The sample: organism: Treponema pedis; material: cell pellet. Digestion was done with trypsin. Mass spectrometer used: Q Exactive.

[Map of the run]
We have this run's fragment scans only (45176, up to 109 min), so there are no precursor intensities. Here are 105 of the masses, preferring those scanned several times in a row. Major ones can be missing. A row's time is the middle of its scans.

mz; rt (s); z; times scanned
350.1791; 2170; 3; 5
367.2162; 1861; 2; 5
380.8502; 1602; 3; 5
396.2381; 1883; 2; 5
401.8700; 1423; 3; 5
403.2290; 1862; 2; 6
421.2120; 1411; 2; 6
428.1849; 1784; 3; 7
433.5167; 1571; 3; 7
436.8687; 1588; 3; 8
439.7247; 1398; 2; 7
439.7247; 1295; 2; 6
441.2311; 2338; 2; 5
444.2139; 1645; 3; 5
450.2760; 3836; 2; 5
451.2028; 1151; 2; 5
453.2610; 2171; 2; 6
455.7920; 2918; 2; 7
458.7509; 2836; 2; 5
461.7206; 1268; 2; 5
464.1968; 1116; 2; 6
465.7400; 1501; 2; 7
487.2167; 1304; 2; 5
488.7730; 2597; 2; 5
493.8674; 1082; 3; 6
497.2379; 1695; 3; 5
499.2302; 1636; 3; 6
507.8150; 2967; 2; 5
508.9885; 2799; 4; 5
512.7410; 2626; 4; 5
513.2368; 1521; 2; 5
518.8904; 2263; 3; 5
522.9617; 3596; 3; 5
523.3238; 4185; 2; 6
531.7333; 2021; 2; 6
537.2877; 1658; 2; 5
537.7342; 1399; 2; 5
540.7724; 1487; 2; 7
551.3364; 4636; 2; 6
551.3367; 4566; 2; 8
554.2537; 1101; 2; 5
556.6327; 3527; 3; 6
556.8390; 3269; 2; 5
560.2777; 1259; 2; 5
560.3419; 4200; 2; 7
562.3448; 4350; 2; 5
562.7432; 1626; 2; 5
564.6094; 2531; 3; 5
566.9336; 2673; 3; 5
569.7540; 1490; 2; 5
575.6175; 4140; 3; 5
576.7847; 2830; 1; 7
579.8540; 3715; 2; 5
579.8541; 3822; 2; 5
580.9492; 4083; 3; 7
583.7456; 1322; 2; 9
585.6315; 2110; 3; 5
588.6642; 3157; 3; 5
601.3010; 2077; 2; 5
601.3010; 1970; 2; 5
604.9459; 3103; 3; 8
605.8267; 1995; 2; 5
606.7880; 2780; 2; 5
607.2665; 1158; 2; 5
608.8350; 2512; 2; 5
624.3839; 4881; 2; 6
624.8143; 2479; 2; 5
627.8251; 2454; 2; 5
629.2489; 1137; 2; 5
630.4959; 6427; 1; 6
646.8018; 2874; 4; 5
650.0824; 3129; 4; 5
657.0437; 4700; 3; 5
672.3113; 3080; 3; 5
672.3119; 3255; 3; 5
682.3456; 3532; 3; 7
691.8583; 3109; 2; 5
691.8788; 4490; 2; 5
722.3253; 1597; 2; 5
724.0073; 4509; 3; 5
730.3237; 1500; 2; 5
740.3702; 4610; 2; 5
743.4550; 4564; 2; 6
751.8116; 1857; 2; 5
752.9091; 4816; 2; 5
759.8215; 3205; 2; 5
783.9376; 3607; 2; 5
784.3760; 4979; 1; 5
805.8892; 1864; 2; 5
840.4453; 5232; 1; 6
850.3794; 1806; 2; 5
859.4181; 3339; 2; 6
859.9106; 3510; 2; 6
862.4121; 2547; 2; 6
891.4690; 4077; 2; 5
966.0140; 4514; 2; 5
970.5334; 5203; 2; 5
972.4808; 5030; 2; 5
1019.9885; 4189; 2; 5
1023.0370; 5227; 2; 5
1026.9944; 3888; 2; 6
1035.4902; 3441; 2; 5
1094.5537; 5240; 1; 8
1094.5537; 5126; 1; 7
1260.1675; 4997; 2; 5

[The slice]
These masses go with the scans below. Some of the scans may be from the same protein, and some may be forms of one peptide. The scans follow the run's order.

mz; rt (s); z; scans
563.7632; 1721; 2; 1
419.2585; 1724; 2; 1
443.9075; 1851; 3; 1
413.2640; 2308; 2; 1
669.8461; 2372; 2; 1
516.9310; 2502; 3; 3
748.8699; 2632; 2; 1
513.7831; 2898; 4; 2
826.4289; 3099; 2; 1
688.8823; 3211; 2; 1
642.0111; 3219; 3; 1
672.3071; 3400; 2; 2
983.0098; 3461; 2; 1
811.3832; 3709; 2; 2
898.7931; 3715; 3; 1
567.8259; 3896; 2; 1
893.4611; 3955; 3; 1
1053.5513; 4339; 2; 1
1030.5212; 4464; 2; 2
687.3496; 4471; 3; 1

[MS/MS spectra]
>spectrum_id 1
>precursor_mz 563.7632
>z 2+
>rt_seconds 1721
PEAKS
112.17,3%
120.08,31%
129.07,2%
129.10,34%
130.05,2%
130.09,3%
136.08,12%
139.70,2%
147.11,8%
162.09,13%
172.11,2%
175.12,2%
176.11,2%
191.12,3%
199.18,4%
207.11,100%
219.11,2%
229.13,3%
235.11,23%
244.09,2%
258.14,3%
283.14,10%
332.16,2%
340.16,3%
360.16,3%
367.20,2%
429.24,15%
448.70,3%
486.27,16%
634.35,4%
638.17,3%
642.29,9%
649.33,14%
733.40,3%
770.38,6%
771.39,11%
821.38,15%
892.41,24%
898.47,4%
Leading candidate: SFAGDYGPGQK (confident, 99%)
Source protein: Thiamine ABC transporter thiamine-binding protein (TPE_0301, S5ZJR9, Treponema pedis)
Identified fragments: 207.11 is a2; 129.10 is y1-18; 120.08 is F immonium; 892.41 is y9; 235.11 is b2; 486.27 is y5; 429.24 is y4; 821.38 is y8; 649.33 is y6; 136.08 is Y immonium; 283.14 is internal PGQ; 147.11 is y1; 130.09 is y1-17; 258.14 is y2-17; 191.12 is internal FA-28; 340.16 is internal GPGQ; 244.09 is internal AGD; 129.07 is internal AG; 219.11 is internal FA

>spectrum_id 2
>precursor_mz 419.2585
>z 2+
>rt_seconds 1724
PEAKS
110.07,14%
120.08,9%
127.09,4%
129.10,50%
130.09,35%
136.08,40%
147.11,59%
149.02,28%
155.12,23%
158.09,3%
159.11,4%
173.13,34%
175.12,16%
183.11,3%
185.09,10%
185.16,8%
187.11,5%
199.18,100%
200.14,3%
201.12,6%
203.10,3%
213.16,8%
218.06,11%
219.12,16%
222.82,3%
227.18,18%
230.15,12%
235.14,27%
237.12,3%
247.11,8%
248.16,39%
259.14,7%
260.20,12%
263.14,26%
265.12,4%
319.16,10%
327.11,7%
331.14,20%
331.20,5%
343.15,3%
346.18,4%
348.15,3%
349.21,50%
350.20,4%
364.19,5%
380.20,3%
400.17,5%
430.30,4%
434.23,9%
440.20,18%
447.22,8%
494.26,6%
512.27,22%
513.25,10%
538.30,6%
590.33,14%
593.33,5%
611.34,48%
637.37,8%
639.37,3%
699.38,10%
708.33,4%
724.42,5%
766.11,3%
Leading candidate: LIVYTTK (confident, 99%)
Source protein: Thiamine ABC transporter thiamine-binding protein (TPE_0301, S5ZJR9, Treponema pedis)
Identified fragments: 199.18 is a2; 147.11 is y1; 349.21 is y3; 129.10 is y1-18; 611.34 is y5; 136.08 is Y immonium; 248.16 is y2; 130.09 is y1-17; 235.14 is internal VY-28; 263.14 is internal VY; 512.27 is y4; 227.18 is b2; 230.15 is y2-18; 185.09 is internal TT-18; 185.16 is internal IV-28; 247.11 is internal YT-18; 213.16 is internal IV; 494.26 is y4-18; 364.19 is internal VYT; 593.33 is y5-18; 724.42 is y6; 331.20 is y3-18; 265.12 is internal YT; 346.18 is internal VYT-18; 203.10 is internal TT; 237.12 is internal YT-28

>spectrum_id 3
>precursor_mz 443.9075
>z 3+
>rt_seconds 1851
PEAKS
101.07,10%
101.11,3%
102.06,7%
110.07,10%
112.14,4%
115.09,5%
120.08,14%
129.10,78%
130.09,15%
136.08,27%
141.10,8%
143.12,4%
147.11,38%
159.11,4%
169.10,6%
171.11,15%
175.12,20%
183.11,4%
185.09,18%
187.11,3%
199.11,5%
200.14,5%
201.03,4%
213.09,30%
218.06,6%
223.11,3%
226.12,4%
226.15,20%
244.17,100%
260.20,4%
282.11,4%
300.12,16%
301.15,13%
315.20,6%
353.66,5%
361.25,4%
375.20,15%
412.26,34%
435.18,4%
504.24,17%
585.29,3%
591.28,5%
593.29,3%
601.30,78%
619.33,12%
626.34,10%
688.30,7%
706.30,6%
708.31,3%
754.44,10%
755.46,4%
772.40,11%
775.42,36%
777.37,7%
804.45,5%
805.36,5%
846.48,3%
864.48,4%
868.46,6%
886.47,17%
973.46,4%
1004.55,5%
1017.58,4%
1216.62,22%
Leading candidate: LPDSYKDVPAPK (confident, 99%)
Source protein: Thiamine ABC transporter thiamine-binding protein (TPE_0301, S5ZJR9, Treponema pedis)
Identified fragments: 244.17 is y2; 129.10 is y1-18; 147.11 is y1; 412.26 is y4; 136.08 is Y immonium; 1216.62 is y11; 226.15 is y2-18; 300.12 is internal PDS; 130.09 is y1-17; 754.44 is y7; 626.34 is y6; 315.20 is y3; 706.30 is internal PDSYKD; 591.28 is internal PDSYK; 1004.55 is y9; 282.11 is internal PDS-18; 101.11 is K immonium

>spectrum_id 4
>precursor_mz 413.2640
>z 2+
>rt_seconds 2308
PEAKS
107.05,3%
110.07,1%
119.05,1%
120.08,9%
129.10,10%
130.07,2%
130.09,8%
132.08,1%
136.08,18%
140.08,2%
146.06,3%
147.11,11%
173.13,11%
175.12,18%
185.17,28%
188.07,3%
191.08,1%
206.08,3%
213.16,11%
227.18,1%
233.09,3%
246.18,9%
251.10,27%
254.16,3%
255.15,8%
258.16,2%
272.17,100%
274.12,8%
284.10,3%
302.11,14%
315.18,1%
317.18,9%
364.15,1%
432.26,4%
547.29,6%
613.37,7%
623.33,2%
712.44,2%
Leading candidate: IVILDPR (fairly confident, 90%)
Source protein: Thiamine ABC transporter thiamine-binding protein (TPE_0301, S5ZJR9, Treponema pedis)
Identified fragments: 272.17 is y2; 185.17 is a2; 175.12 is y1; 213.16 is b2; 255.15 is y2-17; 613.37 is y5; 254.16 is y2-18; 712.44 is y6; 227.18 is internal IL

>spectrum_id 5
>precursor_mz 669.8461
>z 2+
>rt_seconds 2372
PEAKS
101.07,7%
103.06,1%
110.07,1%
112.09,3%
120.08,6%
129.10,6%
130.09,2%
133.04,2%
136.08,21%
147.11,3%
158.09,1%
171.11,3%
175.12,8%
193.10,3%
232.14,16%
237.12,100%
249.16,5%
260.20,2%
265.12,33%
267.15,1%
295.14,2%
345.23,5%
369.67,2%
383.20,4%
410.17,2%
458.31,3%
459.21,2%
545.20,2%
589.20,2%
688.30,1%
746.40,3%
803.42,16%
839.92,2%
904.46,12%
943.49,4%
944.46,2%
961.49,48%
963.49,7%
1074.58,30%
Leading candidate: TYIGTGC[Carbamidomethyl]QIIGR (confident, 99%)
Source protein: Uncharacterized protein (TPE_1749, S6A0K1, Treponema pedis)
Identified fragments: 237.12 is a2; 961.49 is y9; 265.12 is b2; 1074.58 is y10; 136.08 is Y immonium; 232.14 is y2; 803.42 is y7; 904.46 is y8; 175.12 is y1; 101.07 is Q immonium; 345.23 is y3; 943.49 is y9-18; 458.31 is y4; 171.11 is internal IG; 746.40 is y6; 133.04 is C(cam) immonium; 459.21 is internal GC[Carbamidomethyl]QI; 944.46 is y9-17; 158.09 is y1-17

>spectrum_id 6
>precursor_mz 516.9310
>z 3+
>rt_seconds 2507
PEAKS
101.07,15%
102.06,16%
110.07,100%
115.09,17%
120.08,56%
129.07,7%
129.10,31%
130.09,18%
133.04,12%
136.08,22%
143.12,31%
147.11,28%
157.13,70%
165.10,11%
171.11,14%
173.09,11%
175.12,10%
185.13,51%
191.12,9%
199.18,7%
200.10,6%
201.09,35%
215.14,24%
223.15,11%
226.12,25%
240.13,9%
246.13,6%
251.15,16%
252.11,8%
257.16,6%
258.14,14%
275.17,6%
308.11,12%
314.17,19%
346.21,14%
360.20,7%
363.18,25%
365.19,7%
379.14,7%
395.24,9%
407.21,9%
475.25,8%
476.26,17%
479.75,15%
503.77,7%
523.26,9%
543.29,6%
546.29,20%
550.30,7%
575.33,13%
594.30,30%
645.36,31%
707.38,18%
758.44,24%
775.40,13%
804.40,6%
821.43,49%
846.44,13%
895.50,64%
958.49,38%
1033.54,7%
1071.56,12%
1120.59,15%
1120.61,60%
Leading candidate: no reliable match
Several fragments fit a peptide of similar m/z: LAEIPQHLVAEAQK (3+), giving 147.11 is y1; 185.13 is b2; 275.17 is y2; 314.17 is b3; 346.21 is y3; 475.25 is y4; 546.29 is y5; 645.36 is y6; 758.44 is y7; 895.50 is y8; 1120.61 is y10

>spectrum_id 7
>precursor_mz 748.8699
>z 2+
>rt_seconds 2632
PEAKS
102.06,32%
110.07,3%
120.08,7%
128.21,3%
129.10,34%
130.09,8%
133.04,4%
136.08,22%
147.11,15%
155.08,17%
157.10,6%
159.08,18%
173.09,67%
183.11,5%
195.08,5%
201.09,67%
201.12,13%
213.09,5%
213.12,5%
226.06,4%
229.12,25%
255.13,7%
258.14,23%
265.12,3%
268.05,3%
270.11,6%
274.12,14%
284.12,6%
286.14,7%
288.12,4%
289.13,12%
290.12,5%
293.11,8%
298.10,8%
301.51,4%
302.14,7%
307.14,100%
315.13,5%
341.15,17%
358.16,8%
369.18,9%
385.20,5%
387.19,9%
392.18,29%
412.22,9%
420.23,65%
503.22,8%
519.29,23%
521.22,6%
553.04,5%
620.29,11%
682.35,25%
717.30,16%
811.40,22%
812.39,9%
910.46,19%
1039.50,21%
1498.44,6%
Leading candidate: AETGVEVEYVIC[Carbamidomethyl]K (confident, 99%)
Source protein: Thiamine ABC transporter thiamine-binding protein (TPE_0301, S5ZJR9, Treponema pedis)
Identified fragments: 307.14 is y2; 173.09 is a2; 201.09 is b2; 420.23 is y3; 129.10 is y1-18; 102.06 is E immonium; 392.18 is internal VEY; 682.35 is y5; 229.12 is internal VE; 519.29 is y4; 258.14 is internal TGV; 811.40 is y6; 136.08 is Y immonium; 1039.50 is y8; 910.46 is y7; 159.08 is internal TG; 341.15 is b4-18; 147.11 is y1; 274.12 is internal IC[Carbamidomethyl]; 201.12 is internal VE-28; 289.13 is y2-18; 387.19 is internal ETGV; 358.16 is internal EVE; 293.11 is internal EY; 130.09 is y1-17; 302.14 is b3; 286.14 is internal GVE; 157.10 is internal GV; 284.12 is b3-18; 521.22 is internal EVEY; 270.11 is internal ETG-18; 385.20 is internal GVEV; 290.12 is y2-17; 133.04 is C(cam) immonium; 288.12 is internal ETG; 265.12 is internal EY-28

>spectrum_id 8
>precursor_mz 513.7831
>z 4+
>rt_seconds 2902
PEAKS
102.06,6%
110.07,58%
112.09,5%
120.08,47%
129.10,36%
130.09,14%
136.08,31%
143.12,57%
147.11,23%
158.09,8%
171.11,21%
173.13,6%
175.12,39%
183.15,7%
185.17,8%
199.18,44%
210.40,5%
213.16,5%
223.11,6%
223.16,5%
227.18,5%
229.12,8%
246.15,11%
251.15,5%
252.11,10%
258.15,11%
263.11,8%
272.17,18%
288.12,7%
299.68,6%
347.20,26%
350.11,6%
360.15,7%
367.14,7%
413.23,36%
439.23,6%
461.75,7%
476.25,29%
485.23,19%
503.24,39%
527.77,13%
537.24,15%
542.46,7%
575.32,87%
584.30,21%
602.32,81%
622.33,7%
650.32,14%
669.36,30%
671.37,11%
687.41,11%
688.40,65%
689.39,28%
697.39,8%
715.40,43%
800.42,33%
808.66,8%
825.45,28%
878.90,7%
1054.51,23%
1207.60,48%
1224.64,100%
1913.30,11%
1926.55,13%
Leading candidate: KSTADVLIGIDNHLVETAR (confident, 99%)
Source protein: Thiamine ABC transporter thiamine-binding protein (TPE_0301, S5ZJR9, Treponema pedis)
Identified fragments: 1224.64 is y11; 575.32 is y5; 602.32 is b6; 688.40 is y6; 110.07 is H immonium; 143.12 is internal IG-28; 1207.60 is y11-17; 199.18 is internal LI-28; 715.40 is b7; 175.12 is y1; 503.24 is b5; 413.23 is y7^2; 669.36 is y12^2; 476.25 is y4; 825.45 is y7; 347.20 is y3; 1054.51 is y9; 171.11 is internal IG; 584.30 is y10^2; 485.23 is b5-18; 527.77 is y9^2; 671.37 is y6-17; 687.41 is a7; 246.15 is y2; 252.11 is internal NH; 185.17 is internal VL-28; 229.12 is internal ID; 158.09 is y1-17; 697.39 is b7-18; 461.75 is y8-17^2; 288.12 is internal TAD; 367.14 is internal DNH; 102.06 is E immonium; 227.18 is internal LI; 112.09 is R-17 immonium; 251.15 is internal HL; 223.16 is internal HL-28; 213.16 is internal VL

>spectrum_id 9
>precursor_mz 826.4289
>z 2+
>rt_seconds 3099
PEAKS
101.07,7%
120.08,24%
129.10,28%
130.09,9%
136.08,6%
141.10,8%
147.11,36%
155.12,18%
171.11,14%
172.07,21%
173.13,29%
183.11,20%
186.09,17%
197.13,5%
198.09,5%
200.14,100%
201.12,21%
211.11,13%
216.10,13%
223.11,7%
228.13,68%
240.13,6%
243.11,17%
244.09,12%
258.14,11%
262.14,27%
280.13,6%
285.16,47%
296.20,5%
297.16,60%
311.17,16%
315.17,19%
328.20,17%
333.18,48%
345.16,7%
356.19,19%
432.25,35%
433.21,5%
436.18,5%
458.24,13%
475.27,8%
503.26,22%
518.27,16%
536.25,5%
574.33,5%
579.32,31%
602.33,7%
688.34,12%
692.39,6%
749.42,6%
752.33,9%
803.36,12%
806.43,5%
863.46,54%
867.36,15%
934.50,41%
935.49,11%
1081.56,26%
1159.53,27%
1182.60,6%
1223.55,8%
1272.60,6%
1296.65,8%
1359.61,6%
Leading candidate: IGNANTFAGGGLFVADK (confident, 99%)
Source protein: Uncharacterized protein (TPE_1749, S6A0K1, Treponema pedis)
Identified fragments: 228.13 is internal GGL; 863.46 is y9; 333.18 is y3; 285.16 is b3; 934.50 is y10; 147.11 is y1; 432.25 is y4; 579.32 is y5; 129.10 is y1-18; 262.14 is y2; 1081.56 is y11; 120.08 is F immonium; 172.07 is internal GGG; 315.17 is y3-18; 356.19 is b4; 328.20 is a4; 186.09 is internal AGG; 243.11 is internal GNA; 171.11 is b2; 130.09 is y1-17; 1296.65 is y13; 692.39 is y6; 749.42 is y7; 1182.60 is y12; 806.43 is y8; 433.21 is internal FVAD

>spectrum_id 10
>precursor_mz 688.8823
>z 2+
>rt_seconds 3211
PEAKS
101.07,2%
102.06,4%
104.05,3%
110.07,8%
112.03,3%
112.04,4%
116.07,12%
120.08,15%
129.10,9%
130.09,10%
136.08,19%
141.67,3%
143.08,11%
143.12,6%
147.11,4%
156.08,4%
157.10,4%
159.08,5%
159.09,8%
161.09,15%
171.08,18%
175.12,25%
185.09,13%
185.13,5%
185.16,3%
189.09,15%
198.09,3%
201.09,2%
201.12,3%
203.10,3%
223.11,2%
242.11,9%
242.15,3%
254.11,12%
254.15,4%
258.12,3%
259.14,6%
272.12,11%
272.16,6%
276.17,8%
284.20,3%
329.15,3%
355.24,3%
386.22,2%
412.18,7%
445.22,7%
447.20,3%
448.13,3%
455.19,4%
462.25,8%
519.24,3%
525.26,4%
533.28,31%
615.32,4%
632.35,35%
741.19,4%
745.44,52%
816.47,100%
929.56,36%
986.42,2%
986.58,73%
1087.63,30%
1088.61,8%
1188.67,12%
Leading candidate: TSTTGLALVAWTR (confident, 99%)
Source protein: Thiamine ABC transporter thiamine-binding protein (TPE_0301, S5ZJR9, Treponema pedis)
Identified fragments: 816.47 is y7; 986.58 is y9; 745.44 is y6; 929.56 is y8; 632.35 is y5; 533.28 is y4; 1087.63 is y10; 175.12 is y1; 171.08 is b2-18; 189.09 is b2; 161.09 is a2; 185.09 is internal TT-18; 1188.67 is y11; 272.12 is b3-18; 462.25 is y3; 276.17 is y2; 159.09 is W immonium; 445.22 is y3-17; 259.14 is y2-17; 272.16 is internal TGL; 185.13 is internal LA; 159.08 is internal TG; 254.15 is internal TGL-18; 615.32 is y5-17; 258.12 is internal AW; 284.20 is internal ALV; 355.24 is internal GLAL; 242.15 is internal GLA; 203.10 is internal TT

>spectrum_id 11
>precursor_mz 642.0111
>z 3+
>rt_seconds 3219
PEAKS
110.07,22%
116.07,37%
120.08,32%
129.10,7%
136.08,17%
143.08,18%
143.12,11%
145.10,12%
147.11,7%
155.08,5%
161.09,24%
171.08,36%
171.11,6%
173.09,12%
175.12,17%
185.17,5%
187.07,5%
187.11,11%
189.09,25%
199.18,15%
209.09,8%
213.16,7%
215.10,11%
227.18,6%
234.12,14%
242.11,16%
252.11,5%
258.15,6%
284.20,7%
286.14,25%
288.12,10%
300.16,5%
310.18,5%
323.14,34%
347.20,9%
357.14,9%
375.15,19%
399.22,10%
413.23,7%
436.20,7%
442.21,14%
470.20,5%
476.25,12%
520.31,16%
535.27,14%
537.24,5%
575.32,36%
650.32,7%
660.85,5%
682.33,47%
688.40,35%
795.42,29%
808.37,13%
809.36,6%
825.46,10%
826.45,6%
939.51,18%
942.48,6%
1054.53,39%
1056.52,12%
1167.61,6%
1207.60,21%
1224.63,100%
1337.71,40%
Relative to scan 8, this peptide measures about 128.09 Da lighter. Shared peaks include scan 8's y3, y4, y5, y6, y7, y7^2, y9 and y11. Moved by the same mass: scan 8's b5 to 375.15 (b4 here).
Leading candidate: STADVLIGIDNHLVETAR (confident, 99%)
Source protein: Thiamine ABC transporter thiamine-binding protein (TPE_0301, S5ZJR9, Treponema pedis)
Identified fragments: 1224.63 is y11; 1337.71 is y12; 1054.53 is y9; 575.32 is y5; 171.08 is b2-18; 688.40 is y6; 189.09 is b2; 286.14 is internal ADV; 161.09 is a2; 110.07 is H immonium; 1207.60 is y11-17; 375.15 is b4; 939.51 is y8; 175.12 is y1; 242.11 is b3-18; 199.18 is internal LI-28; 476.25 is y4; 145.10 is internal TA-28; 173.09 is internal TA; 215.10 is internal DV; 143.12 is internal IG-28; 187.11 is internal DV-28; 288.12 is internal TAD; 825.46 is y7; 399.22 is internal ADVL; 357.14 is b4-18; 347.20 is y3; 213.16 is internal VL; 284.20 is internal LIG; 413.23 is y7^2; 227.18 is internal LI; 171.11 is internal IG; 1167.61 is y10; 185.17 is internal VL-28; 252.11 is internal NH; 155.08 is internal TA-18; 187.07 is internal AD; 660.85 is y12-17^2
Apparently also in the isolation window: EPNFLFVC[Carbamidomethyl]TR (2+), giving 436.20 is y3; 535.27 is y4; 682.33 is y5; 795.42 is y6; 942.48 is y7

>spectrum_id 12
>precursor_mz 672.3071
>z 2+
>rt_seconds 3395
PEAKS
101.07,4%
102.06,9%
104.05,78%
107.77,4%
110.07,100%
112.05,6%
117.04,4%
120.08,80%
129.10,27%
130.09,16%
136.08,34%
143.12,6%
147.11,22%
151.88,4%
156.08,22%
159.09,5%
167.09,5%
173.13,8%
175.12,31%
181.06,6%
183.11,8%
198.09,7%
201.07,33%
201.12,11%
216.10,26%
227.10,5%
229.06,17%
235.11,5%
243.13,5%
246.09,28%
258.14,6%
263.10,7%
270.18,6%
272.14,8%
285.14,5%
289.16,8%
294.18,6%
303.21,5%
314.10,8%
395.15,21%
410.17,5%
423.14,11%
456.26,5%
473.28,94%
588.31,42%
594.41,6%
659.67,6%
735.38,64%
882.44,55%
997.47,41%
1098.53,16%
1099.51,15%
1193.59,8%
Leading candidate: MNTDFFDALNR (confident, 99%)
Source protein: Uncharacterized protein (TPE_1749, S6A0K1, Treponema pedis)
Identified fragments: 473.28 is y4; 120.08 is F immonium; 104.05 is M immonium; 735.38 is y6; 588.31 is y5; 997.47 is y8; 175.12 is y1; 246.09 is b2; 216.10 is internal NT; 229.06 is b2-17; 1098.53 is y9; 272.14 is y2-17; 289.16 is y2; 263.10 is internal DF; 198.09 is internal NT-18; 410.17 is internal DFF; 235.11 is internal DF-28; 456.26 is y4-17

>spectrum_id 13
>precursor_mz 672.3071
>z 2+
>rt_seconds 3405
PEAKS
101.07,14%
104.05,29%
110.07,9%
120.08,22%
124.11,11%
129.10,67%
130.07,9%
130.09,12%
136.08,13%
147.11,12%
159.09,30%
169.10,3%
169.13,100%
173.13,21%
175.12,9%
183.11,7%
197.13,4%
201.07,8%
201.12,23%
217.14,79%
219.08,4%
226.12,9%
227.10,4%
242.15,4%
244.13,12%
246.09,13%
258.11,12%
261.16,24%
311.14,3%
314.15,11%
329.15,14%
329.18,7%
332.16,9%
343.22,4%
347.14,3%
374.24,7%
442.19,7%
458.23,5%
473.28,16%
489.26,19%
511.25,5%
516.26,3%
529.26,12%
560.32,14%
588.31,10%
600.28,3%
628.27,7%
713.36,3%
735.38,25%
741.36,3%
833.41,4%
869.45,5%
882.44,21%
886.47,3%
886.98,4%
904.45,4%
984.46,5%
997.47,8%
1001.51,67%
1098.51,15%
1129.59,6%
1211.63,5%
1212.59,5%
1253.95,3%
The same precursor as scan 12 and at about the same time. The peaks in common include that scan's b2, y1, y4, y5, y6, y8 and y9.
Leading candidate: MNTDFFDALNR (confident, 99%)
Source protein: Uncharacterized protein (TPE_1749, S6A0K1, Treponema pedis)
Identified fragments: 104.05 is M immonium; 735.38 is y6; 120.08 is F immonium; 882.44 is y7; 473.28 is y4; 1098.51 is y9; 246.09 is b2; 588.31 is y5; 175.12 is y1; 997.47 is y8; 347.14 is b3

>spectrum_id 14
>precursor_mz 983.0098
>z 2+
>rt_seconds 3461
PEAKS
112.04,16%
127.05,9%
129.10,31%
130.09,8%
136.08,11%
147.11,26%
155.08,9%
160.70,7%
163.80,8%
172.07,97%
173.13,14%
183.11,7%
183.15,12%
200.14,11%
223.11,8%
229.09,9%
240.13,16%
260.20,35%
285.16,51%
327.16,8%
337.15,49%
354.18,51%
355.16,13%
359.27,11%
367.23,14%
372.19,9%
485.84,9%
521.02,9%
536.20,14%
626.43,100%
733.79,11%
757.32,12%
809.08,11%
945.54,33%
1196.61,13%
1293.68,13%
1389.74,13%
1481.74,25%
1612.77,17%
Leading candidate: GNLSIGSNNYFGDGPIVIK (fairly confident, 90%)
Source protein: Uncharacterized protein (TPE_1749, S6A0K1, Treponema pedis)
Identified fragments: 626.43 is y6; 172.07 is b2; 285.16 is b3; 354.18 is b4-18; 260.20 is y2; 945.54 is y9; 129.10 is y1-18; 147.11 is y1; 367.23 is internal GPIV; 355.16 is b4-17; 359.27 is y3; 136.08 is Y immonium; 372.19 is b4; 229.09 is internal NN; 155.08 is internal GP; 130.09 is y1-17

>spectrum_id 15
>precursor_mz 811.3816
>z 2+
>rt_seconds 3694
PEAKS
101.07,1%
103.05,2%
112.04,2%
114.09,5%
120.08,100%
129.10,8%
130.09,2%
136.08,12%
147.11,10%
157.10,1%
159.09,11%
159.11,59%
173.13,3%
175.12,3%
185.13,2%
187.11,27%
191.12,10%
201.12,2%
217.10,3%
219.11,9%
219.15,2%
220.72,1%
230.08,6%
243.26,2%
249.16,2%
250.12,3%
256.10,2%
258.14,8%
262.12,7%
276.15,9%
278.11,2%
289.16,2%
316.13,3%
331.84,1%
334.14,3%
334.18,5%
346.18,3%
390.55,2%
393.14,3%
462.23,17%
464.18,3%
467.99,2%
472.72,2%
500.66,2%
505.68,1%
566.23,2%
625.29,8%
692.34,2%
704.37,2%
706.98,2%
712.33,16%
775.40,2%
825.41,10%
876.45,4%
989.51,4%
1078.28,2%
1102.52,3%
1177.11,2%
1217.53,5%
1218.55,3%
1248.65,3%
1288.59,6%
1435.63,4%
Leading candidate: SVFADNYLSYWEK (confident, 99%)
Source protein: Thiamine ABC transporter thiamine-binding protein (TPE_0301, S5ZJR9, Treponema pedis)
Identified fragments: 120.08 is F immonium; 159.11 is a2; 187.11 is b2; 462.23 is y3; 712.33 is y5; 136.08 is Y immonium; 159.09 is W immonium; 147.11 is y1; 825.41 is y6; 191.12 is internal FA-28; 276.15 is y2; 219.11 is internal FA; 258.14 is y2-18; 129.10 is y1-18; 625.29 is y4; 1288.59 is y10; 230.08 is internal DN; 1217.53 is y9; 334.18 is b3; 1435.63 is y11; 316.13 is internal WE; 334.14 is internal FAD; 250.12 is internal NY-28; 1102.52 is y8; 464.18 is internal ADNY; 173.13 is internal LS-28; 393.14 is internal DNY; 130.09 is y1-17; 201.12 is internal LS; 278.11 is internal NY; 566.23 is internal SYWE

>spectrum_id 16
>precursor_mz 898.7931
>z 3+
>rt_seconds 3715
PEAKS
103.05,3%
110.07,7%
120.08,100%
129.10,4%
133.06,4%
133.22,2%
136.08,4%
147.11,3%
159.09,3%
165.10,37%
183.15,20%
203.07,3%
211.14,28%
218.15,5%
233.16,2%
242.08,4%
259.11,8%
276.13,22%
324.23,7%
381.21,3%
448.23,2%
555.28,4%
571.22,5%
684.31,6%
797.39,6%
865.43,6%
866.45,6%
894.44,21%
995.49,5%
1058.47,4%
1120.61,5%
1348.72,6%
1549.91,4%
Leading candidate: FQPLIFNDGHIIQIEGM[Oxidation]GISSYAK (fairly confident, 90%)
Source protein: Thiamine ABC transporter thiamine-binding protein (TPE_0301, S5ZJR9, Treponema pedis)
Identified fragments: 120.08 is F immonium; 211.14 is internal PL; 276.13 is b2; 183.15 is internal PL-28; 259.11 is b2-17; 110.07 is H immonium; 324.23 is internal PLI; 1348.72 is y13-64; 218.15 is y2; 136.08 is Y immonium; 555.28 is y5; 129.10 is y1-18; 1058.47 is y10; 147.11 is y1; 381.21 is y3

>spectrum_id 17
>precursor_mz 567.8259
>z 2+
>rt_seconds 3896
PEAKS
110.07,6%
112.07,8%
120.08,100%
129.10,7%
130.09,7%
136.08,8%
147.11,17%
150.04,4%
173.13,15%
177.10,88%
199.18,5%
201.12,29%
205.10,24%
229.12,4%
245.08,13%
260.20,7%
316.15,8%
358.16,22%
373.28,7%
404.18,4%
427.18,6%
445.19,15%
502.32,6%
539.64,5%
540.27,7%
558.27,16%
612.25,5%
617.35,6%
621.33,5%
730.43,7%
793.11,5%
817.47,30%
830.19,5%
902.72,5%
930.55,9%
Leading candidate: GFLSLDELIK (confident, 99%)
Source protein: Uncharacterized protein (TPE_1749, S6A0K1, Treponema pedis)
Identified fragments: 120.08 is F immonium; 177.10 is a2; 817.47 is y7; 201.12 is internal LS; 205.10 is b2; 358.16 is internal LDE; 147.11 is y1; 173.13 is internal LS-28; 445.19 is internal SLDE; 245.08 is internal DE; 930.55 is y8; 316.15 is internal SLD; 129.10 is y1-18; 260.20 is y2; 130.09 is y1-17; 730.43 is y6; 373.28 is y3; 617.35 is y5; 502.32 is y4; 229.12 is internal LD

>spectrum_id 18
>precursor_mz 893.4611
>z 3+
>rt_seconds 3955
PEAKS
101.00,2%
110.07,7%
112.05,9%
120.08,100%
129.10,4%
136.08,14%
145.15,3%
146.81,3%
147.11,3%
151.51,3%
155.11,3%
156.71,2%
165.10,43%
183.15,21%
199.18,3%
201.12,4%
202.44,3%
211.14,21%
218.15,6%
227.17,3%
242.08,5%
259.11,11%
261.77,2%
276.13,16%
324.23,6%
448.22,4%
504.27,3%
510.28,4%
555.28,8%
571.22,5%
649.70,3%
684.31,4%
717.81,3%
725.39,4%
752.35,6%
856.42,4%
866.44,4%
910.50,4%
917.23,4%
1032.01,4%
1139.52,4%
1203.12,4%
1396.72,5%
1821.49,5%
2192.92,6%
Compared with scan 16, this peptide measures about 16.00 Da lighter. Shared peaks include scan 16's b2, y1, y2 and y5.
Leading candidate: FQPLIFNDGHIIQIEGMGISSYAK (fairly confident, 90%)
Source protein: Thiamine ABC transporter thiamine-binding protein (TPE_0301, S5ZJR9, Treponema pedis)
Identified fragments: 120.08 is F immonium; 211.14 is internal PL; 183.15 is internal PL-28; 276.13 is b2; 136.08 is Y immonium; 259.11 is b2-17; 555.28 is y5; 110.07 is H immonium; 218.15 is y2; 324.23 is internal PLI; 1396.72 is y13; 129.10 is y1-18; 448.22 is y9-18^2; 201.12 is y2-17; 1032.01 is y19-17^2; 856.42 is y8; 725.39 is y7; 147.11 is y1; 227.17 is internal LI; 199.18 is internal LI-28

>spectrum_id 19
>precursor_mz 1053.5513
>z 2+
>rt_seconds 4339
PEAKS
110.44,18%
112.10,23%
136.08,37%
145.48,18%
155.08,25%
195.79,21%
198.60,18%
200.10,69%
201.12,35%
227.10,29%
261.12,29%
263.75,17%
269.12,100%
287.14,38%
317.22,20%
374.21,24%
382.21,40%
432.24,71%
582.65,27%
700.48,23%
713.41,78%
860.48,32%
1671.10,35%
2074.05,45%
Leading candidate: AQSLLPETQFMFPAIN[Deamidated]GIK (fairly confident, 90%)
Source protein: Thiamine ABC transporter thiamine-binding protein (TPE_0301, S5ZJR9, Treponema pedis)
Identified fragments: 269.12 is b3-18; 713.41 is y7; 432.24 is y4; 200.10 is b2; 382.21 is b4-18; 287.14 is b3; 201.12 is internal SL; 860.48 is y8; 227.10 is internal PE; 317.22 is y3

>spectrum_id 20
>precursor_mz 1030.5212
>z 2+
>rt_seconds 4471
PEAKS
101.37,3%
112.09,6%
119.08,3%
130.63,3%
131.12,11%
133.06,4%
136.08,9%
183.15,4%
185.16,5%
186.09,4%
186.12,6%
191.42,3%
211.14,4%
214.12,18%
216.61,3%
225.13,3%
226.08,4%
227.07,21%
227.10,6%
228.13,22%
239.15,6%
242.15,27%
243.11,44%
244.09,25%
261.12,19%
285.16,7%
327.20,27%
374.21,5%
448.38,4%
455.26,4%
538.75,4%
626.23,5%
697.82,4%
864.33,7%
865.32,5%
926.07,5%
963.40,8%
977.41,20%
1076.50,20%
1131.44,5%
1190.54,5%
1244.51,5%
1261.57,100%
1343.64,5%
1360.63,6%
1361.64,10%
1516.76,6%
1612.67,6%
Leading candidate: IPSEDQSGYVNAVINVLQN (confident, 99%)
Source protein: Thiamine ABC transporter thiamine-binding protein (TPE_0301, S5ZJR9, Treponema pedis)
Identified fragments: 1261.57 is b12; 243.11 is y2-18; 242.15 is internal LQ; 327.20 is internal VIN; 244.09 is y2-17; 228.13 is internal IN; 977.41 is b9; 1076.50 is b10; 261.12 is y2; 214.12 is internal VN; 136.08 is Y immonium; 285.16 is internal VNA; 186.12 is internal VN-28; 1360.63 is b13; 374.21 is y3; 1190.54 is b11; 455.26 is y4-18; 211.14 is b2; 133.06 is y1; 183.15 is a2; 186.09 is internal NA

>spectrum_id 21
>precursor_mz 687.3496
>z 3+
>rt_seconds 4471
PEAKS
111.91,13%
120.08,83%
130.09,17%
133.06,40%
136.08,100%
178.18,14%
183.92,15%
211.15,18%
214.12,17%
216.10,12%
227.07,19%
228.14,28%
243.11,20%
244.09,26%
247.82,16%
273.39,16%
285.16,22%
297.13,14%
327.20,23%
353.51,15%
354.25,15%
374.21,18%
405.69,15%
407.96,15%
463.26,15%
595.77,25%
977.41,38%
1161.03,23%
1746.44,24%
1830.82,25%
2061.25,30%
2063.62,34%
The same neutral mass as scan 20, at another charge and at about the same time. Shared peaks include that scan's b2, b9, y1 and y3.
Leading candidate: IPSEDQSGYVNAVINVLQN (tentative, 60%); something else (tentative, 40%)
Source protein: Thiamine ABC transporter thiamine-binding protein (TPE_0301, S5ZJR9, Treponema pedis), if the peptide is right
Identified fragments: 136.08 is Y immonium; 133.06 is y1; 977.41 is b9; 244.09 is y2-17; 327.20 is internal VIN; 285.16 is internal VNA; 243.11 is y2-18; 211.15 is b2; 374.21 is y3

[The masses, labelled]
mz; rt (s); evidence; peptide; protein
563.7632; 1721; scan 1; SFAGDYGPGQK; Thiamine ABC transporter thiamine-binding protein (S5ZJR9)
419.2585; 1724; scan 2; LIVYTTK; Thiamine ABC transporter thiamine-binding protein (S5ZJR9)
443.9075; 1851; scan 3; LPDSYKDVPAPK; Thiamine ABC transporter thiamine-binding protein (S5ZJR9)
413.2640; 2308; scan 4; IVILDPR; Thiamine ABC transporter thiamine-binding protein (S5ZJR9)
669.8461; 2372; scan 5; TYIGTGC[Carbamidomethyl]QIIGR; Uncharacterized protein (S6A0K1)
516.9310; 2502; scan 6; unknown; -
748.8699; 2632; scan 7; AETGVEVEYVIC[Carbamidomethyl]K; Thiamine ABC transporter thiamine-binding protein (S5ZJR9)
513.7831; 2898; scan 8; KSTADVLIGIDNHLVETAR; Thiamine ABC transporter thiamine-binding protein (S5ZJR9)
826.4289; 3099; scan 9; IGNANTFAGGGLFVADK; Uncharacterized protein (S6A0K1)
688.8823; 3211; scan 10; TSTTGLALVAWTR; Thiamine ABC transporter thiamine-binding protein (S5ZJR9)
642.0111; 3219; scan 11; STADVLIGIDNHLVETAR; Thiamine ABC transporter thiamine-binding protein (S5ZJR9)
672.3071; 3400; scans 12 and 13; MNTDFFDALNR; Uncharacterized protein (S6A0K1)
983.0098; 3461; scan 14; GNLSIGSNNYFGDGPIVIK; Uncharacterized protein (S6A0K1)
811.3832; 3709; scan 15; SVFADNYLSYWEK; Thiamine ABC transporter thiamine-binding protein (S5ZJR9)
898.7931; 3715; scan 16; FQPLIFNDGHIIQIEGM[Oxidation]GISSYAK; Thiamine ABC transporter thiamine-binding protein (S5ZJR9)
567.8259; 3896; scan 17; GFLSLDELIK; Uncharacterized protein (S6A0K1)
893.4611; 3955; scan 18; FQPLIFNDGHIIQIEGMGISSYAK; Thiamine ABC transporter thiamine-binding protein (S5ZJR9)
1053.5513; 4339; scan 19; AQSLLPETQFMFPAIN[Deamidated]GIK; Thiamine ABC transporter thiamine-binding protein (S5ZJR9)
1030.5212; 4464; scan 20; IPSEDQSGYVNAVINVLQN; Thiamine ABC transporter thiamine-binding protein (S5ZJR9)
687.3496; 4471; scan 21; IPSEDQSGYVNAVINVLQN (uncertain); Thiamine ABC transporter thiamine-binding protein (S5ZJR9), if the peptide is right

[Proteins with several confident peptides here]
- Scans 1, 2, 3, 4, 7, 8, 10, 11, 15, 16, 18, 19 and 20: 12 peptides of Thiamine ABC transporter thiamine-binding protein (TPE_0301, S5ZJR9, Treponema pedis). These scans cover residues 36-53, 60-72, 85-103, 167-199, 245-268, 285-315 and 320-338 of its 338 residues. Scan 21 may belong here too.
- Scans 5, 9, 12, 13, 14 and 17: 5 peptides of Uncharacterized protein (TPE_1749, S6A0K1, Treponema pedis). These scans cover residues 1-11, 17-26, 70-105 and 131-142 of its 205 residues.